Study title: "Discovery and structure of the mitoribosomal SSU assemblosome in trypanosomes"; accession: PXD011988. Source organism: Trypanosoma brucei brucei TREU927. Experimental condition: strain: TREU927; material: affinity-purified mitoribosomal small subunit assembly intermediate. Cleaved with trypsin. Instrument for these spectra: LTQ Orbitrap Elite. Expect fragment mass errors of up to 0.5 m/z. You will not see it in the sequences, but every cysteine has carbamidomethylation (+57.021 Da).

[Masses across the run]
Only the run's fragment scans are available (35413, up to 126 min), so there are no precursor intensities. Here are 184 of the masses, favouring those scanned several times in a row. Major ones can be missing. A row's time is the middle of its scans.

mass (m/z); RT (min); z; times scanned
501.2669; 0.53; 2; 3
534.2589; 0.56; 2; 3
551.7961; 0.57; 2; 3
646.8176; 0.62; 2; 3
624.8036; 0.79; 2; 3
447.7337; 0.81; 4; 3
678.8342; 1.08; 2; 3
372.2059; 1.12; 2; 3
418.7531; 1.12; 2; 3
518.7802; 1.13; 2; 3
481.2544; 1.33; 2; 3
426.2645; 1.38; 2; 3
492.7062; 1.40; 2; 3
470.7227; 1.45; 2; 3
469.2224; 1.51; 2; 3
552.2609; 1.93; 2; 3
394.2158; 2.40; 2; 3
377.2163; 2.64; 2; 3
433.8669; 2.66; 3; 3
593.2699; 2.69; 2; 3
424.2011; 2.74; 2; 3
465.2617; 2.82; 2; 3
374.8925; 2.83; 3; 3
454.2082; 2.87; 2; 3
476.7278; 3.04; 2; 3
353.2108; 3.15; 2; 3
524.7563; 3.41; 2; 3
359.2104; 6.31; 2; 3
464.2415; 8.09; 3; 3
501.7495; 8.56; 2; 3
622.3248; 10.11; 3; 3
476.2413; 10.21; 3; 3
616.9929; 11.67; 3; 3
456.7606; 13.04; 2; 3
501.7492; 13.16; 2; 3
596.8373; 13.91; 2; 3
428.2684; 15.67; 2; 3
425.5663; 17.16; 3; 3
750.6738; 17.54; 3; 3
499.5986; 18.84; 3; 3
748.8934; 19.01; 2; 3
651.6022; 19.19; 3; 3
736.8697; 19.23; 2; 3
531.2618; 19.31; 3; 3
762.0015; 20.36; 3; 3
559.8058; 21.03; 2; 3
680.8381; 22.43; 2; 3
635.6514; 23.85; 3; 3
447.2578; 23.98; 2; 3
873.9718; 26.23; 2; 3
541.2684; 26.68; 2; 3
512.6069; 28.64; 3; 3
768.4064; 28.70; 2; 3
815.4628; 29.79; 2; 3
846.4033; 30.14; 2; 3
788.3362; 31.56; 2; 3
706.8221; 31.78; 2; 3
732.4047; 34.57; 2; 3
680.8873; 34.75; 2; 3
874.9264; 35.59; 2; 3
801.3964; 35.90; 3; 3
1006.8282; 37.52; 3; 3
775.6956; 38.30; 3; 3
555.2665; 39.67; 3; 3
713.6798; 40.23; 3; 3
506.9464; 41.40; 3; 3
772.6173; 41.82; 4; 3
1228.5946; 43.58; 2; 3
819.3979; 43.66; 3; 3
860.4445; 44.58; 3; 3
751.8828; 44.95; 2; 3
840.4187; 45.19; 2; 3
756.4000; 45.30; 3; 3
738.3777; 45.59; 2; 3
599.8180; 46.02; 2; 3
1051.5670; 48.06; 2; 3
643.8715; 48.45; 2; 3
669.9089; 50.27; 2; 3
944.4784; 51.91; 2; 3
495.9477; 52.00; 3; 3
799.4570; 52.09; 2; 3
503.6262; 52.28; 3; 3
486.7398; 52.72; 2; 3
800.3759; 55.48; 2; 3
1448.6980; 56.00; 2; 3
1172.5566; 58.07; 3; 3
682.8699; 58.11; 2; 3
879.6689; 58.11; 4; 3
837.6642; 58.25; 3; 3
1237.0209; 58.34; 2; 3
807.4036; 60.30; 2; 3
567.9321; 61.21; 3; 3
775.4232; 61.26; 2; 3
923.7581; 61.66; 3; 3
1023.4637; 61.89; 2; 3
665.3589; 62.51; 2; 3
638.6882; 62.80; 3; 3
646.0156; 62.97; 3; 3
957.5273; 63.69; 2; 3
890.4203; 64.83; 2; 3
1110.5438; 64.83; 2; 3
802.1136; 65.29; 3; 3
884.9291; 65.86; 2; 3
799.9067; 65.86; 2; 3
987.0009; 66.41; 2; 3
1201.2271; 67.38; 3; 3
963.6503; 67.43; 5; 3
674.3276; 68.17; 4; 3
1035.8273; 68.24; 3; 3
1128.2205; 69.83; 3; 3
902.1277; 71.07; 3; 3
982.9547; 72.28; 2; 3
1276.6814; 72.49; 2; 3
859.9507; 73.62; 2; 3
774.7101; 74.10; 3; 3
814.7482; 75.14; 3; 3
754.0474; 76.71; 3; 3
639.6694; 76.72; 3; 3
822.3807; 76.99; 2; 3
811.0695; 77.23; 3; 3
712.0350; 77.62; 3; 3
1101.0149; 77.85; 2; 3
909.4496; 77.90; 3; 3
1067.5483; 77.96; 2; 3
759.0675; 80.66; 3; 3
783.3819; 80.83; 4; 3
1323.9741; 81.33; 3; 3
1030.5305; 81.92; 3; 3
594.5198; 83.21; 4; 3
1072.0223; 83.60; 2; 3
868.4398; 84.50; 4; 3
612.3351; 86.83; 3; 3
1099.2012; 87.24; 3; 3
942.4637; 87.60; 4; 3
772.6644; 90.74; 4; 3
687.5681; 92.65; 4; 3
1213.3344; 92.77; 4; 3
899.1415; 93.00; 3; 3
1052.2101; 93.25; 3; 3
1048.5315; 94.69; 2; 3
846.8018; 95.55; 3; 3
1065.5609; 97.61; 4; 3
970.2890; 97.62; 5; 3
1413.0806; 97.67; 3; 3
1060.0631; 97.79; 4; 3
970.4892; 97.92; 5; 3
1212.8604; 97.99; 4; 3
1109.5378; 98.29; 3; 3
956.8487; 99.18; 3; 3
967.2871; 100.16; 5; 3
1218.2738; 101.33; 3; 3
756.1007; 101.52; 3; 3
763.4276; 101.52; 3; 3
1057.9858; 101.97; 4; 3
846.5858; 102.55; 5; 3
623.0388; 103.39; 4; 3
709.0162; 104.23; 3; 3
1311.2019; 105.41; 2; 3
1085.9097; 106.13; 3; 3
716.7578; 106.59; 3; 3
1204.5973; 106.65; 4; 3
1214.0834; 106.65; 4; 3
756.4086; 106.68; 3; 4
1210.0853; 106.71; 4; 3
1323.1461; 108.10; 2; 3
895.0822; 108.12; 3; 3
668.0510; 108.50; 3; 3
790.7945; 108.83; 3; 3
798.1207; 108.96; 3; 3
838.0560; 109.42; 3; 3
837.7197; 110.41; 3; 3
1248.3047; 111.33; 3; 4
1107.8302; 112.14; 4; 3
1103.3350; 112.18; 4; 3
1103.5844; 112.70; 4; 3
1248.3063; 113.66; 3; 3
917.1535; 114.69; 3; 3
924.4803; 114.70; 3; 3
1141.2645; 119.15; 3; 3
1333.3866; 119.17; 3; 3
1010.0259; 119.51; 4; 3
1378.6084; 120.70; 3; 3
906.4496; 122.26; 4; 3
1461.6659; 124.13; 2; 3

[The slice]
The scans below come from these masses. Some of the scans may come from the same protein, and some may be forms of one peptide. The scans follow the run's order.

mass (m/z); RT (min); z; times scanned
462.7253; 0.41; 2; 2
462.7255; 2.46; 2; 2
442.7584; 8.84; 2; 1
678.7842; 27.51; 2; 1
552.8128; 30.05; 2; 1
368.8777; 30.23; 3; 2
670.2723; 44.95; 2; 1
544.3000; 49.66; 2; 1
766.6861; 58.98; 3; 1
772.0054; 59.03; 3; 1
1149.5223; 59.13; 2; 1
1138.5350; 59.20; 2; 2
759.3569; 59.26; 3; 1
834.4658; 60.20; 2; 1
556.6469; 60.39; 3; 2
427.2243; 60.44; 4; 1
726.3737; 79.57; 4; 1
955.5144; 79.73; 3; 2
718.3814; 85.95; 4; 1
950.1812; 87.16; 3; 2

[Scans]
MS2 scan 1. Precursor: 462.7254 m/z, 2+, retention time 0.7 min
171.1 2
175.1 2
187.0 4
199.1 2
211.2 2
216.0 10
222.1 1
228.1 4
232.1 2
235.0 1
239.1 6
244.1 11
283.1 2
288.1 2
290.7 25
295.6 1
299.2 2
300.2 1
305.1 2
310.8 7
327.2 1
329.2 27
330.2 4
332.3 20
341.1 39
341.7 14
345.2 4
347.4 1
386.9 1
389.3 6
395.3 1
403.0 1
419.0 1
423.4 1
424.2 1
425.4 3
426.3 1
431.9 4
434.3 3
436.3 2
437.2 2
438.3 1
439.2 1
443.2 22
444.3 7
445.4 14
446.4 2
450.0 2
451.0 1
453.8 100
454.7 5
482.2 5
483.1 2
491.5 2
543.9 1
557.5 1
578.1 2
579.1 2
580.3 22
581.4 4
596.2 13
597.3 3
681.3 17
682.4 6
Likeliest peptide: GWTHNPGR
Probability: 99%
From: Mitochondrial RNA binding complex 1 subunit (Tb10.70.7960, Q38CK0)
Fragment assignments: y(1) at 175.1, a(2) at 216.0, b(2) at 244.1, y(5)++ at 290.7, y(3) at 329.2, y(6)-H2O++ at 332.3, y(6)++ at 341.1, b(3) at 345.2, y(7)++ at 434.3, y(4) at 443.2, y(4) M+1 at 444.3, precursor-H2O++ at 453.8, b(4) at 482.2, b(4) M+1 at 483.1, y(5) at 580.3, y(5) M+1 at 581.4, b(5) at 596.2, b(5) M+1 at 597.3, y(6) at 681.3, y(6) M+1 at 682.4

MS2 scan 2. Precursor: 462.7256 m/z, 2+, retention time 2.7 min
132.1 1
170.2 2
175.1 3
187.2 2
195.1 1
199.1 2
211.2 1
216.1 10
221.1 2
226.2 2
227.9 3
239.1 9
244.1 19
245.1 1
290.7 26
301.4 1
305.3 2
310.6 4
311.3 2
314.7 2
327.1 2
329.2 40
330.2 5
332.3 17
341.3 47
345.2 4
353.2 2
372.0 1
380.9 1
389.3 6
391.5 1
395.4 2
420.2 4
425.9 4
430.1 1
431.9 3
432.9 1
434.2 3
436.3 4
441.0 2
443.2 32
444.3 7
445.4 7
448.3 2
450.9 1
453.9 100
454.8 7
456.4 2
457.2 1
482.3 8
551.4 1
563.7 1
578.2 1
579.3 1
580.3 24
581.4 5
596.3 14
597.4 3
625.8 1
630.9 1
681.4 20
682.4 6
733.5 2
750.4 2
The same precursor as scan 1, but 2 min later. Recurring here: scan 1's b(5), y(1), y(3), y(4), y(5), y(5)++, y(6) and y(6)++.
Likeliest peptide: GWTHNPGR
Probability: 99%
From: Mitochondrial RNA binding complex 1 subunit (Tb10.70.7960, Q38CK0)
Fragment assignments: y(1) at 175.1, a(2) at 216.1, b(2) at 244.1, y(5)++ at 290.7, y(3) at 329.2, y(6)-H2O++ at 332.3, y(6)++ at 341.3, b(3) at 345.2, y(4) at 443.2, y(4) M+1 at 444.3, precursor-H2O++ at 453.9, b(4) at 482.3, y(5) at 580.3, y(5) M+1 at 581.4, b(5) at 596.3, b(5) M+1 at 597.4, y(6) at 681.4, y(6) M+1 at 682.4

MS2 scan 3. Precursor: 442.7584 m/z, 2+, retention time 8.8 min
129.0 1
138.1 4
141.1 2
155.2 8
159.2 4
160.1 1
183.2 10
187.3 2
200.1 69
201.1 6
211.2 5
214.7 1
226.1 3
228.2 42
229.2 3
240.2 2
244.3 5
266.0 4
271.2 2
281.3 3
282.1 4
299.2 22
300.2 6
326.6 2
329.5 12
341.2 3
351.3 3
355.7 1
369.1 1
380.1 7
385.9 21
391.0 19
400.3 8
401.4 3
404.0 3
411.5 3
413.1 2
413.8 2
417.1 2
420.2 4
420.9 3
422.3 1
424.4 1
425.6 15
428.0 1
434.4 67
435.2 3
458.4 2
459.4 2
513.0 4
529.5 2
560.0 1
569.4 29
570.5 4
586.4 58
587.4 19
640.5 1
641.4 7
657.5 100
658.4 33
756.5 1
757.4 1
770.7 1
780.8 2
Likeliest peptide: NLAWRPK
Probability: 99%
From: Mitochondrial RNA binding complex 1 subunit (Tb10.70.7960, Q38CK0)
Fragment assignments: imm. W at 159.2, a(2) at 200.1, b(2)-NH3 at 211.2, y(2)-H2O at 226.1, b(2) at 228.2, y(2) at 244.3, b(3)-H2O at 281.3, b(3)-NH3 at 282.1, b(3) at 299.2, y(5)++ at 329.5, y(6)++ at 385.9, y(3) at 400.3, y(3) M+1 at 401.4, y(4)-NH3 at 569.4, y(4)-NH3 M+1 at 570.5, y(4) at 586.4, y(4) M+1 at 587.4, b(5) at 641.4, y(5) at 657.5, y(5) M+1 at 658.4

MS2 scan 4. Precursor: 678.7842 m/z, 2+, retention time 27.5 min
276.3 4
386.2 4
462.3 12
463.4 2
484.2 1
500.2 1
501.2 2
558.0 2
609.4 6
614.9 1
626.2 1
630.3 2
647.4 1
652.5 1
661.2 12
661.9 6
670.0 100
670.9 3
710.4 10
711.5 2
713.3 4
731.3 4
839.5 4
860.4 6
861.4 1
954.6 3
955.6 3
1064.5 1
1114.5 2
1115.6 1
Likeliest peptide: QNCDETFWTR
Probability: 99%
From: Mitochondrial RNA binding complex 1 subunit (Tb10.70.7960, Q38CK0)
Fragment assignments: y(2) at 276.3, b(3)-NH3 at 386.2, y(3) at 462.3, y(3) M+1 at 463.4, b(4)-H2O at 500.2, b(4)-NH3 at 501.2, y(8)++ at 558.0, y(4) at 609.4, b(5)-NH3 at 630.3, precursor-H2O++ at 670.0, y(5) at 710.4, y(5) M+1 at 711.5, b(6)-NH3 at 731.3, y(6) at 839.5, y(7) at 954.6, b(8)-NH3 at 1064.5, y(8) at 1114.5, y(8) M+1 at 1115.6

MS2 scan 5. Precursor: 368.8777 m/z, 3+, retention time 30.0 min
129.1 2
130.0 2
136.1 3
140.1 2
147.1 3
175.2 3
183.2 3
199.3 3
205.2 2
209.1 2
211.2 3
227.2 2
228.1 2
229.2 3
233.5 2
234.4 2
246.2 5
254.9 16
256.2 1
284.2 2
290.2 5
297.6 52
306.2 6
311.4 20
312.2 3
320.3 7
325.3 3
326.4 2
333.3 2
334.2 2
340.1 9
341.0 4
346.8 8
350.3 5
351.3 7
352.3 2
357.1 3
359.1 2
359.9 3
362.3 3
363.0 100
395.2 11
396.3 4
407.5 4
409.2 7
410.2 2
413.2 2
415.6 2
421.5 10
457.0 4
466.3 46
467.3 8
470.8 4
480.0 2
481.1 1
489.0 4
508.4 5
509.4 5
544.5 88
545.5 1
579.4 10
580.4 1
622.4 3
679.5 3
Likeliest peptide: QFHLLGYVK
Probability: 99%
From: Mitochondrial RNA binding complex 1 subunit (Tb10.70.7960, Q38CK0)
Fragment assignments: imm. Y at 136.1, y(1) at 147.1, y(2) at 246.2, b(4)-H2O++ at 254.9, y(5)++ at 290.2, b(5)-H2O++ at 311.4, b(6)-H2O++ or b(6)-NH3++ at 340.1, y(6)++ at 346.8, precursor-H2O+++ at 363.0, b(3)-H2O at 395.2, y(3) at 409.2, y(3) M+1 at 410.2, b(3) at 413.2, b(7)-H2O++ at 421.5, y(4) at 466.3, y(4) M+1 at 467.3, y(5) at 579.4, y(5) M+1 at 580.4

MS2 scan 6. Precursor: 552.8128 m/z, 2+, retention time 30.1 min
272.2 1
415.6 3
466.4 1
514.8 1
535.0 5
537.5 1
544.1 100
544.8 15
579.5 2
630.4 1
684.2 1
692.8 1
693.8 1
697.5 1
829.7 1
Likeliest peptide: QFHLLGYVK
Probability: 98%
From: Mitochondrial RNA binding complex 1 subunit (Tb10.70.7960, Q38CK0)
Fragment assignments: y(7)++ at 415.6, precursor-H2O++ at 544.1

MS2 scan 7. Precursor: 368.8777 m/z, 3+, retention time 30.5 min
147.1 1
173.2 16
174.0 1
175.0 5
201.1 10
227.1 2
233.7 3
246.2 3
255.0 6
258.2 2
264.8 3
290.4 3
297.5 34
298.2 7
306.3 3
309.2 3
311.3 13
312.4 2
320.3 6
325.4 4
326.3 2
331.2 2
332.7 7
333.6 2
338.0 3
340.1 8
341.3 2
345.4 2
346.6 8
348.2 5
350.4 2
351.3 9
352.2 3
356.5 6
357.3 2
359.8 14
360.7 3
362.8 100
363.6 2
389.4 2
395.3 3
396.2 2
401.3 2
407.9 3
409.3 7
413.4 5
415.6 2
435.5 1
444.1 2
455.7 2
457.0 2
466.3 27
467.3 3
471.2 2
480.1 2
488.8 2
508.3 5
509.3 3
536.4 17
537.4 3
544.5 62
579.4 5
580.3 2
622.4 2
The same precursor as scan 5. Shared peaks include that scan's y(2), y(3), y(4), y(5) and y(6)++.
Likeliest peptide: QFHLLGYVK
Probability: 99%
From: Mitochondrial RNA binding complex 1 subunit (Tb10.70.7960, Q38CK0)
Fragment assignments: y(2) at 246.2, b(5)-H2O++ at 311.3, b(6)-H2O++ or b(6)-NH3++ at 340.1, y(6)++ at 346.6, precursor-H2O+++ at 362.8, y(3) at 409.3, y(4) at 466.3, y(4) M+1 at 467.3, y(5) at 579.4, y(5) M+1 at 580.3

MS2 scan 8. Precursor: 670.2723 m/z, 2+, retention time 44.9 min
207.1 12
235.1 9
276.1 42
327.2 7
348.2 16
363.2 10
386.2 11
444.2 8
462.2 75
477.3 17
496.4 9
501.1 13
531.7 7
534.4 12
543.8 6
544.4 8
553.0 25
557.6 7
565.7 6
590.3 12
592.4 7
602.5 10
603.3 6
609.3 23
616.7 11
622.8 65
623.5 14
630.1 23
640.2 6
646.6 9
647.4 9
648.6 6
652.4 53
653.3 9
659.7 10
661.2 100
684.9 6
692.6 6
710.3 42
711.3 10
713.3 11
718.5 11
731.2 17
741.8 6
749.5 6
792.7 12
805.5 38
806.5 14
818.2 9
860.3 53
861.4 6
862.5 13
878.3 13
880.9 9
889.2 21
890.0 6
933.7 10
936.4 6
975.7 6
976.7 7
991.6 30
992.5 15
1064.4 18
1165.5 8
Against scan 4, the neutral mass is about 17.02 Da lighter. The peaks in common include that scan's y(2), y(3), y(4) and y(5).
Likeliest peptide: (-17.03)-QNCDETFWTR
Probability: 99%
From: Mitochondrial RNA binding complex 1 subunit (Tb10.70.7960, Q38CK0)
Fragment assignments: y(2) at 276.1, b(3) at 386.2, y(3)-H2O at 444.2, y(3) at 462.2, b(4) at 501.1, y(4)-NH3 at 592.4, y(4) at 609.3, b(5) at 630.1, precursor-H2O++ at 661.2, y(5) at 710.3, y(5) M+1 at 711.3, b(6)-H2O at 713.3, b(6) at 731.2, b(7)-H2O at 860.3, b(7) at 878.3, y(7)-H2O at 936.4, b(8) at 1064.4, b(9) at 1165.5

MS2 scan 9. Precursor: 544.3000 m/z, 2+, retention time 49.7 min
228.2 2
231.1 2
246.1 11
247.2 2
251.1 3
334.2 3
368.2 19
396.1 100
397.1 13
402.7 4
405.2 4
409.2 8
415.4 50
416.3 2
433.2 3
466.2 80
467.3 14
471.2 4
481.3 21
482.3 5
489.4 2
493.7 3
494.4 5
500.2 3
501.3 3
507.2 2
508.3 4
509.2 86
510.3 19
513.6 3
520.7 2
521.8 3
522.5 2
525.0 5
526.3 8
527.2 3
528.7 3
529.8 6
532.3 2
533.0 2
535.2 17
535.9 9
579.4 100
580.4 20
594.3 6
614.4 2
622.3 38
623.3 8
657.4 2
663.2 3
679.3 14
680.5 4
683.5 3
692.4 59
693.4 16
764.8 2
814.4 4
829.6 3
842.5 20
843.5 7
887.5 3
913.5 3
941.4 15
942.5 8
Relative to scan 5, the neutral mass is about 17.03 Da lighter. Shared peaks include that scan's y(2), y(3), y(4) and y(5). Shifted by that mass: that scan's b(3) to 396.1.
Likeliest peptide: (-17.03)-QFHLLGYVK
Probability: 99%
From: Mitochondrial RNA binding complex 1 subunit (Tb10.70.7960, Q38CK0)
Fragment assignments: y(2)-H2O at 228.2, a(2) at 231.1, y(2) at 246.1, a(3) at 368.2, b(3) at 396.1, b(3) M+1 at 397.1, y(3) at 409.2, y(7)++ at 415.4, y(4) at 466.2, y(4) M+1 at 467.3, a(4) at 481.3, b(4) at 509.2, b(4) M+1 at 510.3, precursor-H2O++ at 535.2, y(5) at 579.4, y(5) M+1 at 580.4, a(5) at 594.3, b(5) at 622.3, b(5) M+1 at 623.3, b(6) at 679.3, b(6) M+1 at 680.5, y(6) at 692.4, y(6) M+1 at 693.4, a(7) at 814.4, y(7) at 829.6, b(7) at 842.5, b(7) M+1 at 843.5, a(8) at 913.5, b(8) at 941.4, b(8) M+1 at 942.5

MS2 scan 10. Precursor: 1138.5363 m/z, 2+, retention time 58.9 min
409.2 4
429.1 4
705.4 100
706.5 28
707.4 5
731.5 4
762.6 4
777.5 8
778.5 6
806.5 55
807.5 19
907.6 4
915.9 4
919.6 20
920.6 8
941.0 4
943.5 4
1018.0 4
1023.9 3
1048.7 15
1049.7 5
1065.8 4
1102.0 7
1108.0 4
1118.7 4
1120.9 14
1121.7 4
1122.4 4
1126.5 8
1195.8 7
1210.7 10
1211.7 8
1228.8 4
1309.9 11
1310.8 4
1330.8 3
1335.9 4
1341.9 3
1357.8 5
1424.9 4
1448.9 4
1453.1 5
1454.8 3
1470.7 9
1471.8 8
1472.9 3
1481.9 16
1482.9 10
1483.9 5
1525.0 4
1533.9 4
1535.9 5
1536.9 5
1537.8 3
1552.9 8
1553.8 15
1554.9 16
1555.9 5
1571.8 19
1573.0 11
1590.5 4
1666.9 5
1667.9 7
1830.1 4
Likeliest peptide: EIGFYNAGDNFELTPQAAYR
Probability: 99%
From: Mitochondrial RNA binding complex 1 subunit (Tb10.70.7960, Q38CK0)
Fragment assignments: y(3) at 409.2, y(6) at 705.4, b(7)-H2O at 777.5, y(7) at 806.5, y(7) M+1 at 807.5, y(8) at 919.6, y(8) M+1 at 920.6, y(9) at 1048.7, y(9) M+1 at 1049.7, y(10) at 1195.8, b(11)-H2O at 1210.7, b(11)-H2O M+1 at 1211.7, b(11) at 1228.8, y(11) at 1309.9, y(11) M+1 at 1310.8, b(12) at 1357.8, y(12) at 1424.9, b(13) at 1470.7, b(13) M+1 at 1471.8, y(13) at 1481.9, y(13) M+1 at 1482.9, y(14)-NH3 at 1535.9, y(14)-NH3 M+1 at 1536.9, y(14) at 1552.9, b(14)-H2O at 1553.8, b(14)-NH3 at 1554.9, b(14)-NH3 M+1 at 1555.9, b(14) at 1571.8, y(15) at 1666.9, y(16) at 1830.1

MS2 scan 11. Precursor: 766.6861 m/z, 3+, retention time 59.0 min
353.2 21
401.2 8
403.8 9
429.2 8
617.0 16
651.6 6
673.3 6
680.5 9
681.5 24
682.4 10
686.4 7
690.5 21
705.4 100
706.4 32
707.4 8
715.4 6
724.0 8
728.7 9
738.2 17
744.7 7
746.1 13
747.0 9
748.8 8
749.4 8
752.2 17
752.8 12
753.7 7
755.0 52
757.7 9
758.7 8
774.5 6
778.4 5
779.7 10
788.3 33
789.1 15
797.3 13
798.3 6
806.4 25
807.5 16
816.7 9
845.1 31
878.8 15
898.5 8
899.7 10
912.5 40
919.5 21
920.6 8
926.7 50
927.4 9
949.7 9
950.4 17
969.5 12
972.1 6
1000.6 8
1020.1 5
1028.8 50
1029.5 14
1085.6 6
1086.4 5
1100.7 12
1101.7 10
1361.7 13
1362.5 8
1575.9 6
Likeliest peptide: EIGFYNAGDNFELTPQAAYR plus a sodium ion in place of a proton (+21.982 Da), site not determined
Probability: 40%
From: Mitochondrial RNA binding complex 1 subunit (Tb10.70.7960, Q38CK0), if the peptide is right
Fragment assignments: y(6)++ at 353.2, y(7)++ at 403.8, b(4)-H2O at 429.2, b(11)-H2O++ at 617.0, b(12)-H2O++ at 681.5, b(12)++ at 690.5, y(6) at 705.4, y(6) M+1 at 706.4, y(12)++ at 724.0, y(13)++ at 752.2, b(7)-NH3 at 778.4, y(14)++ or b(14)-H2O++ at 788.3, b(14)++ at 797.3, y(7) at 806.4, y(7) M+1 at 807.5, y(15)++ at 845.1, y(8) at 919.5, y(8) M+1 at 920.6, y(16)++ at 926.7, b(18)-H2O++ at 972.1, y(18)++ at 1028.8

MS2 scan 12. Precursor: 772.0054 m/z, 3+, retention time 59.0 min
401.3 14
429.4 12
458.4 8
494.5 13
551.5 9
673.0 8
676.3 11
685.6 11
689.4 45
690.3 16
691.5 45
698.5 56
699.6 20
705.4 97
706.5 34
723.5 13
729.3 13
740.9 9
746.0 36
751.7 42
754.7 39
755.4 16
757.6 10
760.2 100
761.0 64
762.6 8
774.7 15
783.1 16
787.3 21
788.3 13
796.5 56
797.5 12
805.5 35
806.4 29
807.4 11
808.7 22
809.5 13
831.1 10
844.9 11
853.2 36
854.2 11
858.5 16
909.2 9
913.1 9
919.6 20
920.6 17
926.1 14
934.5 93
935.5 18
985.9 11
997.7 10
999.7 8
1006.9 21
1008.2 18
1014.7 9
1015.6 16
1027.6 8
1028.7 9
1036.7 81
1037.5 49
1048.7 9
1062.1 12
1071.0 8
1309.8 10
Against scan 10, this peptide measures about 37.94 Da heavier. Recurring here: that scan's y(6), y(8), y(9) and y(11).
Likeliest peptide: EIGFYNAGDNFELTPQAAYR, carrying a calcium ion in place of two protons (+37.947 Da) at an undetermined site
Probability: 90%
From: Mitochondrial RNA binding complex 1 subunit (Tb10.70.7960, Q38CK0)
Fragment assignments: b(12)-H2O++ at 689.4, b(12)++ at 698.5, y(6) at 705.4, y(6) M+1 at 706.5, b(13)-H2O++ at 746.0, b(13)++ at 754.7, y(13)++ at 760.2, b(14)++ at 805.5, y(15)++ at 853.2, y(8) at 919.6, y(16)++ at 934.5, y(18)++ at 1036.7, y(9) at 1048.7, y(11) at 1309.8

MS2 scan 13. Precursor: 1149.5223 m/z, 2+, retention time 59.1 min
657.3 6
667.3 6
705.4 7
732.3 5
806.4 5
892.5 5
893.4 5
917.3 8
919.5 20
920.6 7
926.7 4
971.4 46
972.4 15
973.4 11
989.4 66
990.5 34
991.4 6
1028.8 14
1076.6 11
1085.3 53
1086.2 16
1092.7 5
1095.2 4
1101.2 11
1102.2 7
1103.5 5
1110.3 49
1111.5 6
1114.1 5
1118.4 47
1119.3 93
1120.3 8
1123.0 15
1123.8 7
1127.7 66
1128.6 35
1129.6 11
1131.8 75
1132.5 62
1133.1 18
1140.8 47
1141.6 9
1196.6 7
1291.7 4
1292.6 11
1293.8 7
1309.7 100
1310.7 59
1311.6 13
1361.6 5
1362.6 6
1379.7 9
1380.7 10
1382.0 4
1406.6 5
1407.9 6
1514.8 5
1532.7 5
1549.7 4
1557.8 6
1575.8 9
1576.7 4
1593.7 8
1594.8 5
Likeliest peptide: unidentified

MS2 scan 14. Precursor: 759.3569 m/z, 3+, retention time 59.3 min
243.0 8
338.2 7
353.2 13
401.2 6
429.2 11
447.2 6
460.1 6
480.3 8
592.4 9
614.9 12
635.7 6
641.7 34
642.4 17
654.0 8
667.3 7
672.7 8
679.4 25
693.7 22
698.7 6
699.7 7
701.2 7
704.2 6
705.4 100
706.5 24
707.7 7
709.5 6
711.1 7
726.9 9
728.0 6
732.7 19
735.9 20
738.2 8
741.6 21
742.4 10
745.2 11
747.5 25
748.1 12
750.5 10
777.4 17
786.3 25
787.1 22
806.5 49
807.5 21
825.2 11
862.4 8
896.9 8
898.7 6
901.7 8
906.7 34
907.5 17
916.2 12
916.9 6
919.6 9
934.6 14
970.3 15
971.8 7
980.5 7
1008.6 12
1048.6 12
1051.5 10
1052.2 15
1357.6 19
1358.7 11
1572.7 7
Same neutral mass as scan 10, in a different charge state and at about the same time. The peaks in common include that scan's b(12), y(6), y(7), y(8) and y(9).
Likeliest peptide: EIGFYNAGDNFELTPQAAYR
Probability: 90%
From: Mitochondrial RNA binding complex 1 subunit (Tb10.70.7960, Q38CK0)
Fragment assignments: b(2) at 243.0, y(2) at 338.2, y(6)++ at 353.2, b(4)-H2O at 429.2, b(4) at 447.2, y(4) at 480.3, b(5)-H2O at 592.4, b(11)++ at 614.9, b(12)++ at 679.4, y(6) at 705.4, y(6) M+1 at 706.5, b(13)-H2O++ at 726.9, b(13)++ at 735.9, y(13)++ at 741.6, b(14)++ at 786.3, y(7) at 806.5, y(7) M+1 at 807.5, y(15)-H2O++ at 825.2, y(8)-H2O at 901.7, y(16)-H2O++ at 906.7, y(8) at 919.6, b(17)++ at 934.6, b(18)++ at 970.3, y(18)-H2O++ at 1008.6, y(9) at 1048.6, b(19)++ at 1051.5, b(12) at 1357.6, b(12) M+1 at 1358.7

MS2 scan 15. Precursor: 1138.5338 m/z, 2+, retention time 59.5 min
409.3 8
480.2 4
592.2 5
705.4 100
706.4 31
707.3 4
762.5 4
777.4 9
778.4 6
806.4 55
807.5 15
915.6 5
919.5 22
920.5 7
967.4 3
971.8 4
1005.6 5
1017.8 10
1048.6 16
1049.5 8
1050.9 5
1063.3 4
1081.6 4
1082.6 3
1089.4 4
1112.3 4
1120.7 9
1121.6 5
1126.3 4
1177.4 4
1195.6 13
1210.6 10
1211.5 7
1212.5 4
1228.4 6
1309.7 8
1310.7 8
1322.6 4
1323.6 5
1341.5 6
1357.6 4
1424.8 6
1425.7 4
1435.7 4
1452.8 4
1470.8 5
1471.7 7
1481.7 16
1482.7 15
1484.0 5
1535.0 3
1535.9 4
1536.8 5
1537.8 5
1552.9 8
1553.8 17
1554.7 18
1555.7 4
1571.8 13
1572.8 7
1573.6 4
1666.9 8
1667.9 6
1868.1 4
Same neutral mass as scan 14, at another charge and at about the same time. Shared peaks include scan 14's b(12), y(4), y(6), y(7), y(8) and y(9).
Likeliest peptide: EIGFYNAGDNFELTPQAAYR
Probability: 99%
From: Mitochondrial RNA binding complex 1 subunit (Tb10.70.7960, Q38CK0)
Fragment assignments: y(3) at 409.3, y(4) at 480.2, b(5)-H2O at 592.2, y(6) at 705.4, y(6) M+1 at 706.4, b(7)-H2O at 777.4, y(7) at 806.4, y(7) M+1 at 807.5, y(16)++ at 915.6, y(8) at 919.5, y(8) M+1 at 920.5, b(9) at 967.4, y(18)++ at 1017.8, y(9) at 1048.6, y(9) M+1 at 1049.5, b(10) at 1081.6, b(10) M+1 at 1082.6, y(10) at 1195.6, b(11)-H2O at 1210.6, y(11) at 1309.7, y(11) M+1 at 1310.7, b(12) at 1357.6, y(12) at 1424.8, y(12) M+1 at 1425.7, b(13)-H2O at 1452.8, b(13) at 1470.8, y(13) at 1481.7, y(13) M+1 at 1482.7, y(14) at 1552.9, b(14)-H2O at 1553.8, b(14) at 1571.8, b(14) M+1 at 1572.8, y(15) at 1666.9, y(15) M+1 at 1667.9

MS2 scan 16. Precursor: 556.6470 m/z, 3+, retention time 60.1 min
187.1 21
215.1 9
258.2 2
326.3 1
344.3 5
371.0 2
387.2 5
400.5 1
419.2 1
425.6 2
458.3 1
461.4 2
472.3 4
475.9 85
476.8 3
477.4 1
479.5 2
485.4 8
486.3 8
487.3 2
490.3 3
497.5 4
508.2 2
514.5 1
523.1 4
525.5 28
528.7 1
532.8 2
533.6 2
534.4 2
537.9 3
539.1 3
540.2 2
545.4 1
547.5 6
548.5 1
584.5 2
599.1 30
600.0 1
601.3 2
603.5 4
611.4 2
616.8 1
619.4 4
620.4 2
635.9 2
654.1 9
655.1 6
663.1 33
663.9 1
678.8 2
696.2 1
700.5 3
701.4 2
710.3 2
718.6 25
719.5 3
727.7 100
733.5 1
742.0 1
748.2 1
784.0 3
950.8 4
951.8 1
Likeliest peptide: TLEQFVPLHLAFPR
Probability: 99%
From: Mitochondrial RNA binding complex 1 subunit (Tb10.70.7960, Q38CK0)
Fragment assignments: a(2) at 187.1, b(2) at 215.1, b(3) at 344.3, y(6)++ at 371.0, y(8)++ at 475.9, y(12)+++ at 485.4, y(4) at 490.3, y(9)++ at 525.5, b(9)++ at 533.6, y(10)++ at 599.1, y(5) at 603.5, b(5) at 619.4, b(5) M+1 at 620.4, y(11)-H2O++ at 654.1, y(11)++ at 663.1, b(6)-H2O at 700.5, b(6)-H2O M+1 at 701.4, b(6) or y(12)-H2O++ at 718.6, y(12)++ at 727.7, y(13)++ at 784.0, y(8) at 950.8, y(8) M+1 at 951.8

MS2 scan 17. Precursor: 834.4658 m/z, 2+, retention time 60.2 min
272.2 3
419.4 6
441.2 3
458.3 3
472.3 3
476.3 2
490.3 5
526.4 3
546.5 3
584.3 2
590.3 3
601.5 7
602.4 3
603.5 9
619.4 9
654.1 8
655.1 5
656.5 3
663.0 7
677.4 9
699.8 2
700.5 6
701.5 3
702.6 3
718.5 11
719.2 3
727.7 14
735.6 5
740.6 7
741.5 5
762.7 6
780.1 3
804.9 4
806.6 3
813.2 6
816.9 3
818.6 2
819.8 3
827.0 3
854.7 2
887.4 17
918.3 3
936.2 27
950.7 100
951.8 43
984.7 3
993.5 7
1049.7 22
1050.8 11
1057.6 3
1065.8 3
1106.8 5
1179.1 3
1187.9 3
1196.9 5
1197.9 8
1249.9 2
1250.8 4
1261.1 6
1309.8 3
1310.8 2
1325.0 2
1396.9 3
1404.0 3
The same neutral mass as scan 16, at another charge and at about the same time. Recurring here: scan 16's b(5), y(4), y(5), y(8), y(11)++ and y(12)++.
Likeliest peptide: TLEQFVPLHLAFPR
Probability: 99%
From: Mitochondrial RNA binding complex 1 subunit (Tb10.70.7960, Q38CK0)
Fragment assignments: y(2) at 272.2, y(3) at 419.4, b(4) at 472.3, y(4) at 490.3, b(5)-H2O at 601.5, y(5) at 603.5, b(5) at 619.4, y(11)++ at 663.0, b(6)-H2O at 700.5, b(6) at 718.5, y(12)++ at 727.7, y(6) at 740.6, y(8) at 950.7, y(8) M+1 at 951.8, y(9) at 1049.7, y(9) M+1 at 1050.8, b(9) at 1065.8, y(10) at 1196.9, b(11) at 1249.9, y(11) at 1325.0, b(12) at 1396.9

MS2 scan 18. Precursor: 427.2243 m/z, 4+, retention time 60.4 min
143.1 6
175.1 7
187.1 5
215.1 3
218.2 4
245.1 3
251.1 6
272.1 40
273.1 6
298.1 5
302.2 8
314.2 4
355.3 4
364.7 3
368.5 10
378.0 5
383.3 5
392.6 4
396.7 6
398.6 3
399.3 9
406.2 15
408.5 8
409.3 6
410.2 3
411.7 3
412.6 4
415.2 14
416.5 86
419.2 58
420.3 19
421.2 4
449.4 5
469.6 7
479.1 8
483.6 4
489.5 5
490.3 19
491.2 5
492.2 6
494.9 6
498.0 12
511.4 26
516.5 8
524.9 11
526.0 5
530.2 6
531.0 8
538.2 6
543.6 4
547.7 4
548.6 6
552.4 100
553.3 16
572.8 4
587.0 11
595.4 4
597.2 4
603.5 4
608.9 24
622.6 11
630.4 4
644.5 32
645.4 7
Compared with scan 16, the neutral mass is about 37.95 Da heavier. Recurring here: scan 16's b(2), y(4) and y(5). Moved by the same mass, divided by the ion's charge: scan 16's b(9)++ to 552.4, y(12)+++ to 498.0.
Likeliest peptide: TLEQFVPLHLAFPR and a calcium ion in place of two protons (+37.947 Da), position not fixed by the fragments
Probability: 90%
From: Mitochondrial RNA binding complex 1 subunit (Tb10.70.7960, Q38CK0)
Fragment assignments: y(1) at 175.1, b(2) at 215.1, y(2) at 272.1, y(3) at 419.2, y(3) M+1 at 420.3, y(4) at 490.3, y(4) M+1 at 491.2, y(12)+++ at 498.0, b(9)++ at 552.4, y(5) at 603.5, b(10)++ at 608.9, b(11)++ at 644.5

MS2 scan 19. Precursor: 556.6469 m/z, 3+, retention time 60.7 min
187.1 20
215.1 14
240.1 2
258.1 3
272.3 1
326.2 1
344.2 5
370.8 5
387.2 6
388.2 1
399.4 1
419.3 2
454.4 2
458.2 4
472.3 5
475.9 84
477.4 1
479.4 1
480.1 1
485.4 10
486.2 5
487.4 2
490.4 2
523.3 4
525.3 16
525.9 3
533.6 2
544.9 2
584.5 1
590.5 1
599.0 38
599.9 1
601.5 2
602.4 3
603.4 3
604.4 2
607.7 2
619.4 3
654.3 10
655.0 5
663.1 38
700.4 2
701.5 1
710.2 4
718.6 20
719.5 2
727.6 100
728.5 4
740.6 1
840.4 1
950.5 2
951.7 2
Same precursor as scan 16. Recurring here: scan 16's y(5), y(6)++, y(8)++, y(9)++, y(10)++, y(11)++, y(12)++ and y(12)+++.
Likeliest peptide: TLEQFVPLHLAFPR
Probability: 99%
From: Mitochondrial RNA binding complex 1 subunit (Tb10.70.7960, Q38CK0)
Fragment assignments: a(2) at 187.1, b(2) at 215.1, b(3) at 344.2, y(6)++ at 370.8, y(3) at 419.3, y(8)++ at 475.9, y(12)+++ at 485.4, y(9)++ at 525.3, y(10)++ at 599.0, b(5)-NH3 at 602.4, y(5) at 603.4, y(5) M+1 at 604.4, b(5) at 619.4, y(11)-NH3++ or y(11)-H2O++ at 654.3, y(11)++ at 663.1, b(6) or y(12)-H2O++ at 718.6, y(12)++ at 727.6

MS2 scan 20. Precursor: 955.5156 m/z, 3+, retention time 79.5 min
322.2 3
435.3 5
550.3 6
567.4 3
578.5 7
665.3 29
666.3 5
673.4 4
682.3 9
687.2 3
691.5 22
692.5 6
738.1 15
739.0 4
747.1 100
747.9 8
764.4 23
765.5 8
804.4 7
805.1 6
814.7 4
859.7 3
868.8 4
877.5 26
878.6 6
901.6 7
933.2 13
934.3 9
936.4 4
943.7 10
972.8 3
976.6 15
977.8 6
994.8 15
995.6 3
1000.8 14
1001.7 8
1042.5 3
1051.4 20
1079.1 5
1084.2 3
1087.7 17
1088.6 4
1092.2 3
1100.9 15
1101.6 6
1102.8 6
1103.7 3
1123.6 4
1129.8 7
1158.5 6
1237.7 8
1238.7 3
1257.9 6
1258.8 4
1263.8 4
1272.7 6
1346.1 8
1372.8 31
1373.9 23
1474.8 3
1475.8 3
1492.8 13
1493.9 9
Likeliest peptide: TIIHLLPLVEQDPGTNM(+15.99)VLVDDIFR
Probability: 99%
From: Mitochondrial RNA binding complex 1 subunit (Tb10.70.7960, Q38CK0)
Fragment assignments: y(2) at 322.2, y(3) at 435.3, y(4) at 550.3, b(5) at 578.5, y(5) at 665.3, y(5) M+1 at 666.3, b(6)-H2O at 673.4, b(6) at 691.5, b(6) M+1 at 692.5, y(13)-H2O++ at 738.1, y(13)++ at 747.1, y(6) at 764.4, y(6) M+1 at 765.5, y(14)++ at 804.4, y(7) at 877.5, y(7) M+1 at 878.6, b(8) at 901.6, y(16)++ at 933.2, y(8) at 976.6, y(8) M+1 at 977.8, b(18)++ at 994.8, b(9) at 1000.8, b(9) M+1 at 1001.7, b(19)++ at 1051.4, y(19)++ at 1087.7, b(20)++ at 1100.9, y(9) at 1123.6, b(10) at 1129.8, y(10) at 1237.7, y(10) M+1 at 1238.7, b(11) at 1257.9, b(11) M+1 at 1258.8, b(12) at 1372.8, b(12) M+1 at 1373.9, y(13) at 1492.8, y(13) M+1 at 1493.9

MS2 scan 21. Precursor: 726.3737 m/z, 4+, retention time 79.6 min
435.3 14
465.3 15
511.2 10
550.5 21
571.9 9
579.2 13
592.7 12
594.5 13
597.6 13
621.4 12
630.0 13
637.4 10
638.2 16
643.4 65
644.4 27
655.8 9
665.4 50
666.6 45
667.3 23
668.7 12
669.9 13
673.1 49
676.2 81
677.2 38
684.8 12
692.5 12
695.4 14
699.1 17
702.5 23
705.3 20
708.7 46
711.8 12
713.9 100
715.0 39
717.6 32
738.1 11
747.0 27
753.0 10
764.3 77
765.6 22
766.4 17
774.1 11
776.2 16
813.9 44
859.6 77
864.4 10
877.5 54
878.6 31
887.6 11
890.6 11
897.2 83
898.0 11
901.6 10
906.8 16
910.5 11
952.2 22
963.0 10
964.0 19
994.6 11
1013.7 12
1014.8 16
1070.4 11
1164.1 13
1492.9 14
Compared with scan 20, this peptide measures about 37.94 Da heavier. Shared peaks include scan 20's b(8), y(3), y(5), y(6), y(7), y(13) and y(13)++. Moved by the same mass, divided by the ion's charge: that scan's b(18)++ to 1013.7, b(19)++ to 1070.4, y(16)++ to 952.2.
Likeliest peptide: TIIHLLPLVEQDPGTNM(+15.99)VLVDDIFR, carrying a calcium ion in place of two protons (+37.947 Da) at an undetermined site
Probability: 90%
From: Mitochondrial RNA binding complex 1 subunit (Tb10.70.7960, Q38CK0)
Fragment assignments: y(3) at 435.3, b(4) at 465.3, y(4) or a(5) at 550.5, y(5) at 665.4, y(11)++ at 669.9, y(13)++ at 747.0, y(6) at 764.3, b(14)-H2O++ at 774.1, y(7) at 877.5, y(7) M+1 at 878.6, y(15)++ at 887.6, b(16)++ at 890.6, y(23)+++ at 897.2, b(8) at 901.6, y(16)++ at 952.2, b(17)++ at 964.0, b(18)++ at 1013.7, b(19)++ at 1070.4, y(13) at 1492.9

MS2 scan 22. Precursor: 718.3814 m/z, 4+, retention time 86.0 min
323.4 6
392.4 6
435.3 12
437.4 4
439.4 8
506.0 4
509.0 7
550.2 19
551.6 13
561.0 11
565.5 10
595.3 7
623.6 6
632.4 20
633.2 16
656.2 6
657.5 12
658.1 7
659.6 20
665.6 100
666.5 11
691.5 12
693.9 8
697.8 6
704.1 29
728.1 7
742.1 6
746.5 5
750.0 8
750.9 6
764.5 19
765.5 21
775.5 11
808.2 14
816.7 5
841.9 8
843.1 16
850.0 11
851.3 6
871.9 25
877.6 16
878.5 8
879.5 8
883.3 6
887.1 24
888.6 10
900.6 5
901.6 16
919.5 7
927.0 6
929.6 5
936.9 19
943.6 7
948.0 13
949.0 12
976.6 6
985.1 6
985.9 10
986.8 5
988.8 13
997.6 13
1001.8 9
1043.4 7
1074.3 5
Likeliest peptide: TIIHLLPLVEQDPGTNMVLVDDIFR plus a sodium ion in place of a proton (+21.982 Da), site not determined
Probability: 40%
From: Mitochondrial RNA binding complex 1 subunit (Tb10.70.7960, Q38CK0), if the peptide is right
Fragment assignments: y(3) at 435.3, y(7)++ at 439.4, y(4) at 550.2, b(10)++ at 565.5, y(5) at 665.6, y(5) M+1 at 666.5, b(6) at 691.5, y(6) at 764.5, y(7) at 877.6, y(7) M+1 at 878.5, b(8) at 901.6, b(17)++ at 948.0, y(17)++ at 985.9, b(18)-H2O++ at 988.8, b(18)++ at 997.6

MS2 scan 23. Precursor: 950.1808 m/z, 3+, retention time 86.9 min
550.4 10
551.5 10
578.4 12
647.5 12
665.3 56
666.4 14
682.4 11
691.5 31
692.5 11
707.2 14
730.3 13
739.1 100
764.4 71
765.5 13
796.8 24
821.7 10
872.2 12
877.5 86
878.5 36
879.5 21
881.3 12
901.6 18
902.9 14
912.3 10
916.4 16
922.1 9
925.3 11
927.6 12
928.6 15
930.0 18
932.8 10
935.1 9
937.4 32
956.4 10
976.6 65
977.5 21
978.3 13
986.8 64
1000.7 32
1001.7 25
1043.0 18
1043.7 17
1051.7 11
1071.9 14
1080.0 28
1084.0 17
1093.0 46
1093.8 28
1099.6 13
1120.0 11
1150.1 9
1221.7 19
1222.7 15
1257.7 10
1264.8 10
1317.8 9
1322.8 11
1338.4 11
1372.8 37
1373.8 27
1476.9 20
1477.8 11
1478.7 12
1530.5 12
Against scan 20, the neutral mass is about 16.00 Da lighter. Shared peaks include that scan's b(8), b(9), b(11), b(12), y(5), y(6), y(7) and y(8). Moved by the same mass, divided by the ion's charge: scan 20's b(18)++ to 986.8, b(19)++ to 1043.0, b(20)++ to 1093.0, y(10) to 1221.7, y(13) to 1476.9.
Likeliest peptide: TIIHLLPLVEQDPGTNMVLVDDIFR
Probability: 99%
From: Mitochondrial RNA binding complex 1 subunit (Tb10.70.7960, Q38CK0)
Fragment assignments: y(4) or a(5) at 550.4, b(5) at 578.4, y(5) at 665.3, y(5) M+1 at 666.4, b(6) at 691.5, b(6) M+1 at 692.5, y(13)++ at 739.1, y(6) at 764.4, y(6) M+1 at 765.5, y(7) at 877.5, y(7) M+1 at 878.5, b(8) at 901.6, y(16)++ at 925.3, b(17)++ at 937.4, y(8) at 976.6, y(8) M+1 at 977.5, b(18)++ at 986.8, b(9) at 1000.7, b(9) M+1 at 1001.7, b(19)++ at 1043.0, b(20)++ at 1093.0, b(21)++ at 1150.1, y(10) at 1221.7, y(10) M+1 at 1222.7, b(11) at 1257.7, y(23)++ at 1317.8, y(11) at 1322.8, b(12) at 1372.8, b(12) M+1 at 1373.8, y(13) at 1476.9, y(13) M+1 at 1477.8

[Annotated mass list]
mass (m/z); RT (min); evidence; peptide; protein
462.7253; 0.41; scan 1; GWTHNPGR; Mitochondrial RNA binding complex 1 subunit (Q38CK0)
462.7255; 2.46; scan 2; GWTHNPGR; Mitochondrial RNA binding complex 1 subunit (Q38CK0)
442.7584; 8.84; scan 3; NLAWRPK; Mitochondrial RNA binding complex 1 subunit (Q38CK0)
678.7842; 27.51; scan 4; QNCDETFWTR; Mitochondrial RNA binding complex 1 subunit (Q38CK0)
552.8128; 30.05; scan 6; QFHLLGYVK; Mitochondrial RNA binding complex 1 subunit (Q38CK0)
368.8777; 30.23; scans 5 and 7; QFHLLGYVK; Mitochondrial RNA binding complex 1 subunit (Q38CK0)
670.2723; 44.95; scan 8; (-17.03)-QNCDETFWTR; Mitochondrial RNA binding complex 1 subunit (Q38CK0)
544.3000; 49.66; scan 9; (-17.03)-QFHLLGYVK; Mitochondrial RNA binding complex 1 subunit (Q38CK0)
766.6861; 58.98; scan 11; EIGFYNAGDNFELTPQAAYR with a sodium ion in place of a proton (+21.982 Da) (unlocalised) (only a guess); Mitochondrial RNA binding complex 1 subunit (Q38CK0), if the peptide is right
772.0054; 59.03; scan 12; EIGFYNAGDNFELTPQAAYR, carrying a calcium ion in place of two protons (+37.947 Da) at an undetermined site; Mitochondrial RNA binding complex 1 subunit (Q38CK0)
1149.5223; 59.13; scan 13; no label; -
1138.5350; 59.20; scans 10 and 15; EIGFYNAGDNFELTPQAAYR; Mitochondrial RNA binding complex 1 subunit (Q38CK0)
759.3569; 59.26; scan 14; EIGFYNAGDNFELTPQAAYR; Mitochondrial RNA binding complex 1 subunit (Q38CK0)
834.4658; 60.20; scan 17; TLEQFVPLHLAFPR; Mitochondrial RNA binding complex 1 subunit (Q38CK0)
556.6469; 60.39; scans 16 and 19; TLEQFVPLHLAFPR; Mitochondrial RNA binding complex 1 subunit (Q38CK0)
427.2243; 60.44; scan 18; TLEQFVPLHLAFPR + a calcium ion in place of two protons (+37.947 Da) (site open); Mitochondrial RNA binding complex 1 subunit (Q38CK0)
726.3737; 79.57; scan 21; TIIHLLPLVEQDPGTNM(+15.99)VLVDDIFR with a calcium ion in place of two protons (+37.947 Da); the site is not settled; Mitochondrial RNA binding complex 1 subunit (Q38CK0)
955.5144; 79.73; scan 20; TIIHLLPLVEQDPGTNM(+15.99)VLVDDIFR; Mitochondrial RNA binding complex 1 subunit (Q38CK0)
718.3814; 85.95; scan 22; TIIHLLPLVEQDPGTNMVLVDDIFR with a sodium ion in place of a proton (+21.982 Da) (unlocalised) (only a guess); Mitochondrial RNA binding complex 1 subunit (Q38CK0), if the peptide is right
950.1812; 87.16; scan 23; TIIHLLPLVEQDPGTNMVLVDDIFR; Mitochondrial RNA binding complex 1 subunit (Q38CK0)

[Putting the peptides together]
- Scans 1, 2, 3, 4, 5, 6, 7, 8, 9, 10, 12, 14, 15, 16, 17, 18, 19, 20, 21 and 23: 7 peptides of Mitochondrial RNA binding complex 1 subunit (Tb10.70.7960, Q38CK0). These scans cover residues 12-19, 26-32, 37-50, 60-68, 72-91, 95-104 and 110-134 of its 342 residues. Scans 11 and 22 may belong here too.